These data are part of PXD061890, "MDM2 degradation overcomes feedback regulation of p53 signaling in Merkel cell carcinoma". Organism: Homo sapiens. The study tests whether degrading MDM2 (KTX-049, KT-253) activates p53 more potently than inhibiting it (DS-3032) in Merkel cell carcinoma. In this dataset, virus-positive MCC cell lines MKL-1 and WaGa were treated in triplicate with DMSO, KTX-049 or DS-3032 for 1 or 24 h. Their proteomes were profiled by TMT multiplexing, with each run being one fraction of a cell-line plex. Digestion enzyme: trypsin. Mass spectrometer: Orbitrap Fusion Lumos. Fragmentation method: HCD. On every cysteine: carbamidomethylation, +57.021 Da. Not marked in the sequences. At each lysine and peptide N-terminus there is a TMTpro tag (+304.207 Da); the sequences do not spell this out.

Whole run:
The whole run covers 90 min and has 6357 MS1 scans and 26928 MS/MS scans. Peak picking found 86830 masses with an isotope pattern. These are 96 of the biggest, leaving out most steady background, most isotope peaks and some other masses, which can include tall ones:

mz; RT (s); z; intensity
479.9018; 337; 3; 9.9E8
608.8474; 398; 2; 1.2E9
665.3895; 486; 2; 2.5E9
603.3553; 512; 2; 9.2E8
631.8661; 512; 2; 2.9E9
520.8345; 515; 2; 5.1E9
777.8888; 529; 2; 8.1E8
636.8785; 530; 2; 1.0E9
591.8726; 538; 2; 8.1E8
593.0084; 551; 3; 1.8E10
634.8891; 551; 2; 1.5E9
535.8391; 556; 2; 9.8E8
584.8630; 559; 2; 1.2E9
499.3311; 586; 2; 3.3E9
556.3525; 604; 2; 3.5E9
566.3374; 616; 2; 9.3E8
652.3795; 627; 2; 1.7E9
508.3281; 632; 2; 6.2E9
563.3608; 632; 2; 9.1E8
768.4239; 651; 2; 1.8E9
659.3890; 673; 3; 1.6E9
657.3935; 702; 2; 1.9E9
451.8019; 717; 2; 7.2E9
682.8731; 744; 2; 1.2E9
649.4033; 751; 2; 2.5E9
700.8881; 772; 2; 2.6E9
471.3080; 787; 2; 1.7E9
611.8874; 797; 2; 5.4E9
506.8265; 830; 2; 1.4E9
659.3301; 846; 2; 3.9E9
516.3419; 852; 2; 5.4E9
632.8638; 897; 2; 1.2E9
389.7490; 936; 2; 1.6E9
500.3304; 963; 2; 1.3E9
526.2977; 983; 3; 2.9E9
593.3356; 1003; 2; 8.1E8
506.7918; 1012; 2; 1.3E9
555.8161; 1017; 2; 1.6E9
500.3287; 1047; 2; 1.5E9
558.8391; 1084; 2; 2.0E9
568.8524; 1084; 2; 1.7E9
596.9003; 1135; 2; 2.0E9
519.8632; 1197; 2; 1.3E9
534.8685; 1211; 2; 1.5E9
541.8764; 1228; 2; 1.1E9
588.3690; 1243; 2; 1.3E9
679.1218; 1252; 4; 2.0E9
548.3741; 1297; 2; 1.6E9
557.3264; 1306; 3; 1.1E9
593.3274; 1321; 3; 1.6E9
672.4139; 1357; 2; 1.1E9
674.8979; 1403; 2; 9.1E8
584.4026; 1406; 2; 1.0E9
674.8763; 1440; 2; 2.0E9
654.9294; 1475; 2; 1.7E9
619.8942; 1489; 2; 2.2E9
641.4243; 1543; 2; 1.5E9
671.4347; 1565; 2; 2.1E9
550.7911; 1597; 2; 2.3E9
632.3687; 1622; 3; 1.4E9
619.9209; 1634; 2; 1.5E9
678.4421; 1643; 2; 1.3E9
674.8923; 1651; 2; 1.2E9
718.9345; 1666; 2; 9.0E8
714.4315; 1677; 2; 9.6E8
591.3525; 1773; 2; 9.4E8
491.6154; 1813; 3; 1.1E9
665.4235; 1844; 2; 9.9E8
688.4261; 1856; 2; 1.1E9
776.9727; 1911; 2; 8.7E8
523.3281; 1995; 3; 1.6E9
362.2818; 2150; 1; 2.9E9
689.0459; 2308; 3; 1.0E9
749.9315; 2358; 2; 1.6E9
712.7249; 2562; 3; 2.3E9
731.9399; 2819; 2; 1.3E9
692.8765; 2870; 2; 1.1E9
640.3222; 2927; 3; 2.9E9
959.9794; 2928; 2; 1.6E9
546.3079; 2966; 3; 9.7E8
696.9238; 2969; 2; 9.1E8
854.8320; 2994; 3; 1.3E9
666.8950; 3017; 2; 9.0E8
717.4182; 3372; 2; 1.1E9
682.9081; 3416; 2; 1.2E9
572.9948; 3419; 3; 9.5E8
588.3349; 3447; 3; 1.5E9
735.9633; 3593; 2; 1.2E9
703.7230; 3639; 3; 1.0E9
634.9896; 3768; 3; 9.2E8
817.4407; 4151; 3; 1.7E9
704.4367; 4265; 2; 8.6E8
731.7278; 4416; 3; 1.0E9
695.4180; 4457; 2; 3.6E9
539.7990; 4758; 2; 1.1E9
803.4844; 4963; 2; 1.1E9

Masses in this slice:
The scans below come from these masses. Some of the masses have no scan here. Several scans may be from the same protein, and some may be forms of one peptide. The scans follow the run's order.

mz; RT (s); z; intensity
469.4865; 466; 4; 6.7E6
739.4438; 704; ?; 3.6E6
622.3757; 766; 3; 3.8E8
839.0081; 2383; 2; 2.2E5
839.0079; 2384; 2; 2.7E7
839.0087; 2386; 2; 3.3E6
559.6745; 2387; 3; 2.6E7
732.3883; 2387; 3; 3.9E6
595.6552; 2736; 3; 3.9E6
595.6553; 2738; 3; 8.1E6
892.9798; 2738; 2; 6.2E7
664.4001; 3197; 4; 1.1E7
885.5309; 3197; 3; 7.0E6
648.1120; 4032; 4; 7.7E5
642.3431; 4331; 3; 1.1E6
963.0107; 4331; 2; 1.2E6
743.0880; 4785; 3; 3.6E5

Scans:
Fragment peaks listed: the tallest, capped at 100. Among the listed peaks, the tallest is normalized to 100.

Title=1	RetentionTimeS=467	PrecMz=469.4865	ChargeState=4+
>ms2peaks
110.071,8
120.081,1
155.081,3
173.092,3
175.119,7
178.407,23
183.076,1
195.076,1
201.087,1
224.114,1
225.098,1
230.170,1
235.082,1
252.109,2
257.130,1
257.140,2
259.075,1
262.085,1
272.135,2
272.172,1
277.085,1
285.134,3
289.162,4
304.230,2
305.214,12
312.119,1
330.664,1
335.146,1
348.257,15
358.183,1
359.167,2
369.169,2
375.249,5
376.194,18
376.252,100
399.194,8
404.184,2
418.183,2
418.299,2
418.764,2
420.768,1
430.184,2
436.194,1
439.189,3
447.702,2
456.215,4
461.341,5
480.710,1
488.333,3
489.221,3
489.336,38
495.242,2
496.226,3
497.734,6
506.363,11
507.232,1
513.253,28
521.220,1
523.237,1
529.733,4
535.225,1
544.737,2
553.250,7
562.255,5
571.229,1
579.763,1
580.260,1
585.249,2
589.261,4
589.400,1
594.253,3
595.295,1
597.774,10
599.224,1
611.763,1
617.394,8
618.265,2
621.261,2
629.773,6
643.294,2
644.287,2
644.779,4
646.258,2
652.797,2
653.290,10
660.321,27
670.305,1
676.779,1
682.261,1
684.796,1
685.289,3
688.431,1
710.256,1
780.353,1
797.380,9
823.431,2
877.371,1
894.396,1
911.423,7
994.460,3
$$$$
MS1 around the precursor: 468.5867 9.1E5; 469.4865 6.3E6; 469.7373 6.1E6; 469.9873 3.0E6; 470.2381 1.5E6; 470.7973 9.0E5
Assigned peaks:
175.119: y1 +R
289.162: y2 +N
376.194: y3 +S
513.253: y4 +H
257.130: y4++
660.321: y5 +F
330.664: y5++
797.380: y6 +H
399.194: y6++
911.423: y7 +N
456.215: y7++
529.733: y8++ +M[+15.9949]
594.253: y9++ +E
629.773: y10++ +A
376.252: b1 +A
489.336: b2 +L
617.394: b3 +Q
688.431: b4 +A
272.135: y2-NH3
358.183: y3-H2O
359.167: y3-NH3
495.242: y4-H2O
496.226: y4-NH3
643.294: y5-NH3
780.353: y6-NH3
894.396: y7-NH3
447.702: y7-NH3++
994.460: y8-CH4SO
497.734: y8-CH4SO++
521.220: y8-NH3++
562.255: y9-CH4SO++
585.249: y9-H2O++
597.774: y10-CH4SO++
621.261: y10-NH3++
684.796: y11-H2O++
685.289: y11-NH3++
348.257: a1
461.341: a2
589.400: a3
173.092: internal-AE-CO
183.076: internal-AE-H2O
201.087: internal-AE
224.114: internal-NH-CO
225.098: internal-HS
252.109: internal-NH
257.140: internal-HF-CO
259.075: internal-EM[+15.9949]-H2O
262.085: internal-M[+15.9949]N
277.085: internal-EM[+15.9949]
285.134: internal-HF
110.071: H immonium
120.081: F immonium
305.214: cleaved tag
Putative IDs:
  ALQAEM[+15.9949]NHFHSNR, 0.99

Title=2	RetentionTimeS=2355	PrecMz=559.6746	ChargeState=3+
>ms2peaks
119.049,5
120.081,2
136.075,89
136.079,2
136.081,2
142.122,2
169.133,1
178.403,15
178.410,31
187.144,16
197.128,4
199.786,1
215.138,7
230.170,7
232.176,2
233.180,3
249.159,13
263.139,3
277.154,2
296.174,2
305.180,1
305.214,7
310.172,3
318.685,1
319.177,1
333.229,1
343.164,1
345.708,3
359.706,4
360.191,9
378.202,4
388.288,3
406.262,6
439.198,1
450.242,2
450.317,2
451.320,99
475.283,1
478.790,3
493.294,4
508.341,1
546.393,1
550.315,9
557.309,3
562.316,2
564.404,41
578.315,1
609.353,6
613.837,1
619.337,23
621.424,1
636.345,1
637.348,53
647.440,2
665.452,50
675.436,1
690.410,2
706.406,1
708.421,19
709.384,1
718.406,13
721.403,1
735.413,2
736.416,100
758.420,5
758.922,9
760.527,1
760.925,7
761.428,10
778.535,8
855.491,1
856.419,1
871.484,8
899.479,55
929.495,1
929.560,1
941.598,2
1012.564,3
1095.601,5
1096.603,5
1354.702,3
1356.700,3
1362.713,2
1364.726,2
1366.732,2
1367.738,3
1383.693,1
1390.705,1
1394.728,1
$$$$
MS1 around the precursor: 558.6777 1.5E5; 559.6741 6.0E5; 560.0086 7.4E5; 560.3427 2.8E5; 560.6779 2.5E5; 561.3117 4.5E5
Assigned peaks:
451.320: y1 +K
564.404: y2 +L
665.452: y3 +T
333.229: y3++
778.535: y4 +I
941.598: y5 +Y
406.262: b1 +T
493.294: b2 +S
550.315: b3 +G
637.348: b4 +S
736.416: b5 +V
899.479: b6 +Y
1012.564: b7 +I
546.393: y2-H2O
647.440: y3-H2O
760.527: y4-H2O
475.283: b2-H2O
619.337: b4-H2O
718.406: b5-H2O
1095.601: b8-H2O
609.353: a4
708.421: a5
871.484: a6
187.144: internal-IT-CO
197.128: internal-IT-H2O
215.138: internal-IT
249.159: internal-YI-CO
263.139: internal-VY
277.154: internal-YI
360.191: internal-YIT-H2O
378.202: internal-YIT
136.075: Y immonium
305.214: cleaved tag
1096.603: b8-H2O iso1
Putative IDs:
  TSGSVYITLK, 0.99

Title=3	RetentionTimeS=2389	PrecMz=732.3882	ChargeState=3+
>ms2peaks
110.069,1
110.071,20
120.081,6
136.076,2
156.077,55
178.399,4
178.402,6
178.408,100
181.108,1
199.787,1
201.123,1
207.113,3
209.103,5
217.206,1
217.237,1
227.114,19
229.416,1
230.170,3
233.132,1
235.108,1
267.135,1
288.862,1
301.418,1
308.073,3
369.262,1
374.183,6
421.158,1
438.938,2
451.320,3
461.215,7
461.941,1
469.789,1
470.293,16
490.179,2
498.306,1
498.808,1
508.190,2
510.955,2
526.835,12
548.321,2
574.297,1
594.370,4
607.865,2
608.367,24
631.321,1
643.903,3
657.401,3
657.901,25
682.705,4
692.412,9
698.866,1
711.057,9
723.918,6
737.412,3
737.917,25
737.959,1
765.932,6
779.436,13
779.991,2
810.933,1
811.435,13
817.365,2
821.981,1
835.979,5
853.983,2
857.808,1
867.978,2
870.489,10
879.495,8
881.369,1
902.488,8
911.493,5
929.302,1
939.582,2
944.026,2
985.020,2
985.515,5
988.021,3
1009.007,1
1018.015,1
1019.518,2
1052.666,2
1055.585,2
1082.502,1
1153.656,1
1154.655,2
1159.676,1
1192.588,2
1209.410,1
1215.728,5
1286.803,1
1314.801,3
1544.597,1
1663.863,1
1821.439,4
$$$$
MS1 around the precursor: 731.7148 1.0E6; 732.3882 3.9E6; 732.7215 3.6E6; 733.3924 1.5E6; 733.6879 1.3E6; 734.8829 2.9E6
Assigned peaks:
156.077: y1 +H
227.114: y2 +A
374.183: y3 +F
461.215: y4 +S
574.297: y5 +I
881.369: y7 +CM[+15.9949]
369.262: b1++ +K
939.582: b3 +SD
470.293: b3++
1052.666: b4 +I
526.835: b4++
1215.728: b5 +Y
608.367: b5++
1314.801: b6 +V
657.901: b6++
737.917: b7++ +C
811.435: b8++ +M[+15.9949]
867.978: b9++ +I
911.493: b10++ +S
985.020: b11++ +F
209.103: y2-H2O
817.365: y7-CH4SO
1192.588: y10-CH4SO
902.488: b10-H2O++
1286.803: a6
711.057: p-CH4SO+++
201.123: internal-IS
207.113: internal-SF-CO
235.108: internal-SF
308.073: internal-CM[+15.9949]
421.158: internal-CM[+15.9949]I
508.190: internal-CM[+15.9949]IS
110.071: H immonium
120.081: F immonium
136.076: Y immonium
Putative IDs:
  KSDIYVCM[+15.9949]ISFAH, 0.99

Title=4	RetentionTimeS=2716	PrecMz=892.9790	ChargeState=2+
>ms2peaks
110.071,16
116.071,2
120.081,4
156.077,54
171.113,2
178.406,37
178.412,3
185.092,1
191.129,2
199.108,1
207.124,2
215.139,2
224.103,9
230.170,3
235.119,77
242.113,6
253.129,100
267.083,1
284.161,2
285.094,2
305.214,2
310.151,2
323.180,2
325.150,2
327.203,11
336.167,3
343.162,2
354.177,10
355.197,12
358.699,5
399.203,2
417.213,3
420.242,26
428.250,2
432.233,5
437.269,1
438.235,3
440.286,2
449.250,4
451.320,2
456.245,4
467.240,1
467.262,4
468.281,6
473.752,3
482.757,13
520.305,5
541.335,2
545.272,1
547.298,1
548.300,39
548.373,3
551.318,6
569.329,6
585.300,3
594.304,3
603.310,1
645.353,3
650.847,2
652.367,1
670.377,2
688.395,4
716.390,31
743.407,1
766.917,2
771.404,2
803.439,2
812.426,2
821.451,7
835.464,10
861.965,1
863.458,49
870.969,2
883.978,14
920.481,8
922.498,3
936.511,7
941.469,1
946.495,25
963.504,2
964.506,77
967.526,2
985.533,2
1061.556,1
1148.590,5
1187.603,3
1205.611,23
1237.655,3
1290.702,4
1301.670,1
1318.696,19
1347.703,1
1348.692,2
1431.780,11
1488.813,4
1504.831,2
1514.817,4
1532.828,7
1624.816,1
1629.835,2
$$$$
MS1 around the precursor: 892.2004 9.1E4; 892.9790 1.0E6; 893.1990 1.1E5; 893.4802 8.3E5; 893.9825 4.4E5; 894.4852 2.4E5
Assigned peaks:
156.077: y1 +H
253.129: y2 +P
354.177: y3 +T
467.262: y4 +L
821.451: y8
922.498: y9 +T
1237.655: y12 +PAF
420.242: b1 +D
548.300: b2 +Q
645.353: b3 +P
716.390: b4 +A
863.458: b5 +F
964.506: b6 +T
1061.556: b7 +P
1148.590: b8 +S
1205.611: b9 +G
1318.696: b10 +I
1431.780: b11 +L
1532.828: b12 +T
235.119: y2-H2O
336.167: y3-H2O
449.250: y4-H2O
803.439: y8-H2O
1347.703: y13-H2O
1348.692: y13-NH3
946.495: b6-H2O
1187.603: b9-H2O
1301.670: b10-NH3
1514.817: b12-H2O
520.305: a2
688.395: a4
835.464: a5
936.511: a6
1290.702: a10
1504.831: a12
883.978: p-H2O++
171.113: internal-GI
185.092: internal-PS
199.108: internal-TP
215.139: internal-LT
224.103: internal-PSG-H2O
242.113: internal-PSG
343.162: internal-TPSG
355.197: internal-PSGI
417.213: internal-PAFT
468.281: internal-PSGIL
569.329: internal-PSGILT
110.071: H immonium
120.081: F immonium
305.214: cleaved tag
Putative IDs:
  DQPAFTPSGILTPH, 0.99

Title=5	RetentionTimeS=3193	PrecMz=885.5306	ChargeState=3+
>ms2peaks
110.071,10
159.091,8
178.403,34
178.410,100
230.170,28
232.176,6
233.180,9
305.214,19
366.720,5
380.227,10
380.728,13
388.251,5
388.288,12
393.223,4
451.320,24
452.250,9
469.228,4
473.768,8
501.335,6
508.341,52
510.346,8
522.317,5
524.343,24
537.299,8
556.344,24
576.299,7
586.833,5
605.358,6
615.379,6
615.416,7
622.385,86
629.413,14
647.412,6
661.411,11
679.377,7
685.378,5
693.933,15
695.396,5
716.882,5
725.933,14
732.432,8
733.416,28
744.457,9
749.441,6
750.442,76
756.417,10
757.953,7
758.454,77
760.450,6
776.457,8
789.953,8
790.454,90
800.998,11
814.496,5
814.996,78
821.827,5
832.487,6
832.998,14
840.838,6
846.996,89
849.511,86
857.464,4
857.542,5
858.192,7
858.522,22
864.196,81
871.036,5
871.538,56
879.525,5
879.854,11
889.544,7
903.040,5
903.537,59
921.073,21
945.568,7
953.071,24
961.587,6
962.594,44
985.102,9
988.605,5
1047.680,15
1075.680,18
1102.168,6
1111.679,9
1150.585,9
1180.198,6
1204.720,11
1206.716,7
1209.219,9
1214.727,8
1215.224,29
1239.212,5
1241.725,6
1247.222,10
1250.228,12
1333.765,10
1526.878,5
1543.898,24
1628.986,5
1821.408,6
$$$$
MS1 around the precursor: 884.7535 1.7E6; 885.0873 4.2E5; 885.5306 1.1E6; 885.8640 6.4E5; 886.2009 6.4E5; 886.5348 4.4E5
Assigned peaks:
451.320: y1 +K
508.341: y2 +G
622.385: y3 +N
750.442: y4 +Q
849.511: y5 +V
962.594: y6 +I
1075.680: y7 +I
1204.720: y8 +E
1333.765: y9 +E
1543.898: y11 +PI
988.605: y12++ +K
1102.168: y14++ +LN
452.250: b1 +M[+15.9949]
679.377: b3 +LN
1111.679: b4 +K
556.344: b4++
661.411: b6++ +PI
725.933: b7++ +E
790.454: b8++ +E
846.996: b9++ +I
903.537: b10++ +I
953.071: b11++ +V
605.358: y3-NH3
732.432: y4-H2O
733.416: y4-NH3
832.487: y5-NH3
945.568: y6-NH3
1526.878: y11-NH3
501.335: b2-CH4SO
615.379: b3-CH4SO
1047.680: b4-CH4SO
1628.986: b9-CH4SO
864.196: p-CH4SO+++
879.525: p-H2O+++
879.854: p-NH3+++
469.228: internal-PIEE
695.396: internal-PIEEII
305.214: cleaved tag
Putative IDs:
  M[+15.9949]LNKPIEEIIVQNGK, 0.99

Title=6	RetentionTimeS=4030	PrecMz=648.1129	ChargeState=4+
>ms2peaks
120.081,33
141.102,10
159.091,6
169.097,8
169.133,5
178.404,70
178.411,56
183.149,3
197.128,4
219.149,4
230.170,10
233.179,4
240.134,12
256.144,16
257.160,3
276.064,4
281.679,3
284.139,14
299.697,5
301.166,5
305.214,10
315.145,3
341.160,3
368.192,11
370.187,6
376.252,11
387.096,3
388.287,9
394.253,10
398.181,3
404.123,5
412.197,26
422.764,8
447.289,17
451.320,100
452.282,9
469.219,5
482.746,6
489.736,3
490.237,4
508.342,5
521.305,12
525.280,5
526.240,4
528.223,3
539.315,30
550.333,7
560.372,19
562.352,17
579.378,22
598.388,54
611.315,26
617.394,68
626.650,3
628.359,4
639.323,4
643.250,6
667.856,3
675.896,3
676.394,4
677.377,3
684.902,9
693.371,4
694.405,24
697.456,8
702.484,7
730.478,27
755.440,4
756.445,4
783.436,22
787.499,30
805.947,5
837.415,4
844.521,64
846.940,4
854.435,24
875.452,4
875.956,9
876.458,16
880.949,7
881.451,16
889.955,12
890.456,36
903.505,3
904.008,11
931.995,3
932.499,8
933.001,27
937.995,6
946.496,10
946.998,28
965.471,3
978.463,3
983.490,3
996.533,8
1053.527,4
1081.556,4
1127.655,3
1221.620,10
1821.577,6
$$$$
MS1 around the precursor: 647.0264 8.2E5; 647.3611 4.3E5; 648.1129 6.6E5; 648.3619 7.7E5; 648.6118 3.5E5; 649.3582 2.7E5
Assigned peaks:
451.320: y1 +K
579.378: y2 +Q
694.405: y3 +D
854.435: y4 +C
1053.527: y6 +AQ
1221.620: y8 +PA
611.315: y8++
667.856: y9++ +L
376.252: b1 +A
447.289: b2 +A
560.372: b3 +L
617.394: b4 +G
730.478: b5 +L
787.499: b6 +G
844.521: b7 +G
1127.655: b9 +PW
562.352: y2-NH3
281.679: y2-NH3++
676.394: y3-H2O
677.377: y3-NH3
837.415: y4-NH3
965.471: y5-NH3
482.746: y5-H2O++
702.484: a5
240.134: internal-PAA
341.160: internal-GPW
368.192: internal-PAAQ
398.181: internal-GGPW
404.123: internal-QCD
412.197: internal-PWQ
469.219: internal-GPWQ
525.280: internal-PWQL
528.223: internal-PAAQC
643.250: internal-PAAQCD
693.371: internal-PWQLPA
159.091: W immonium
305.214: cleaved tag
Putative IDs:
  AALGLGGPWQLPAAQCDQK, 0.90

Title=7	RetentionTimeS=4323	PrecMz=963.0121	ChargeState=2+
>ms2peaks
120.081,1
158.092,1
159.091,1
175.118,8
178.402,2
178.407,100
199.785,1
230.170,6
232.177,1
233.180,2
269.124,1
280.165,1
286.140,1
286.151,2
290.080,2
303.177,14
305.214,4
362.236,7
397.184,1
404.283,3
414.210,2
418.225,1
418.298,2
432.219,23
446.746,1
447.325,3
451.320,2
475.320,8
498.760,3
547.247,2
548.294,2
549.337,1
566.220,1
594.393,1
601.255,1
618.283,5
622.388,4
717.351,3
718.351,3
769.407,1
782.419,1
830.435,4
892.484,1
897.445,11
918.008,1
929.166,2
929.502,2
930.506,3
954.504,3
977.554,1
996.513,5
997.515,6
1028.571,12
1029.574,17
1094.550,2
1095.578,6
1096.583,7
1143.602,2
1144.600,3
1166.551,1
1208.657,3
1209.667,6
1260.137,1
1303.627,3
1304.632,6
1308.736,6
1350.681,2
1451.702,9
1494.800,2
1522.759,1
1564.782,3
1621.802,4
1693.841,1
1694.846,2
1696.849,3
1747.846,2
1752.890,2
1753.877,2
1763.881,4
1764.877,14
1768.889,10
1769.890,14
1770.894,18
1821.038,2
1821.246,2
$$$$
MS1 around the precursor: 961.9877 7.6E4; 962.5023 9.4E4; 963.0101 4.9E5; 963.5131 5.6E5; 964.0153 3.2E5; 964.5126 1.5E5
Assigned peaks:
175.118: y1 +R
303.177: y2 +Q
432.219: y3 +E
547.247: y4 +D
618.283: y5 +A
717.351: y6 +V
830.435: y7 +L
929.502: y8 +V
1028.571: y9 +V
1143.602: y10 +D
1303.627: y11 +C
362.236: b1 +G
475.320: b2 +L
622.388: b3 +F
782.419: b4 +C
897.445: b5 +D
996.513: b6 +V
1095.578: b7 +V
1208.657: b8 +L
158.092: y1-NH3
286.151: y2-NH3
414.210: y3-H2O
601.255: y5-NH3
447.325: a2
594.393: a3
286.140: internal-VAD
120.081: F immonium
305.214: cleaved tag
930.506: y8 iso1
997.515: b6 iso1
1096.583: b7 iso1
Putative IDs:
  GLFCDVVLVADEQR, 0.99

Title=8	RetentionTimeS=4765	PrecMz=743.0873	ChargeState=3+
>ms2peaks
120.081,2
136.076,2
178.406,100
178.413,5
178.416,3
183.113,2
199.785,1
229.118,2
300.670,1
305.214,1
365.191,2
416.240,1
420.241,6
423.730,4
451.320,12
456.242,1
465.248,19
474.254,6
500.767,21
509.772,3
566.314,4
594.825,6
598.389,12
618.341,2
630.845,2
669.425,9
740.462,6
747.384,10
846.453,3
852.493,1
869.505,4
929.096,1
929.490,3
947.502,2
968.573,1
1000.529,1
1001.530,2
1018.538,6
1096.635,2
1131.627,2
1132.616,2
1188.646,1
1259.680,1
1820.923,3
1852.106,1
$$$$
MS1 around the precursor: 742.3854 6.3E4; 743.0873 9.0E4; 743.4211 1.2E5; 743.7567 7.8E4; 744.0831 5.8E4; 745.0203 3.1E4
Assigned peaks:
451.320: y1 +K
598.389: y2 +F
669.425: y3 +A
740.462: y4 +A
869.505: y5 +E
968.573: y6 +V
1096.635: y8 +GA
420.241: b1 +D
618.341: b3 +PT
747.384: b4 +E
846.453: b5 +V
947.502: b6 +T
1018.538: b7 +A
1131.627: b8 +I
1188.646: b9 +G
1259.680: b10 +A
929.490: b6-H2O
1000.529: b7-H2O
120.081: F immonium
305.214: cleaved tag
Putative IDs:
  DPTEVTAIGAVEAAFK, 0.99

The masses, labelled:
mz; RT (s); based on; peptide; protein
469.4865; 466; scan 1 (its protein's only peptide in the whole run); ALQAEM[+15.9949]NHFHSNR; SNX9 (rests on one peptide)
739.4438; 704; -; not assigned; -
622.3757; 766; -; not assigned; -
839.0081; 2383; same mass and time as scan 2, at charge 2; TSGSVYITLK; SRP14
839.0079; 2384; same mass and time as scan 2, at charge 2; TSGSVYITLK; SRP14
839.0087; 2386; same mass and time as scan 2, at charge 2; TSGSVYITLK; SRP14
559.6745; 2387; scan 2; TSGSVYITLK; SRP14
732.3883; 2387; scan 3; KSDIYVCM[+15.9949]ISFAH; GDI2
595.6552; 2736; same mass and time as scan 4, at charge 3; DQPAFTPSGILTPH; XRN2
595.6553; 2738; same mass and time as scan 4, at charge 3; DQPAFTPSGILTPH; XRN2
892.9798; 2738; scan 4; DQPAFTPSGILTPH; XRN2
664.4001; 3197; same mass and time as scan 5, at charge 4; M[+15.9949]LNKPIEEIIVQNGK; GDI2
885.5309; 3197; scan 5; M[+15.9949]LNKPIEEIIVQNGK; GDI2
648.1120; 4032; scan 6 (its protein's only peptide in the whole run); AALGLGGPWQLPAAQCDQK; DGCR6 (rests on one peptide)
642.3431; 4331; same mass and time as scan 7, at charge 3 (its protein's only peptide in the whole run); GLFCDVVLVADEQR; KLHL36 (rests on one peptide)
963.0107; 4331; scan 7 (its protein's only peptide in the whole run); GLFCDVVLVADEQR; KLHL36 (rests on one peptide)
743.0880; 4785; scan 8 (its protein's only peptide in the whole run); DPTEVTAIGAVEAAFK; PKLR (rests on one peptide)

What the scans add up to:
- Scans 3 and 5: 2 peptides of Rab GDP dissociation inhibitor beta (GDI2, P50395). These scans cover residues 250-264 and 329-341 of its 445 residues.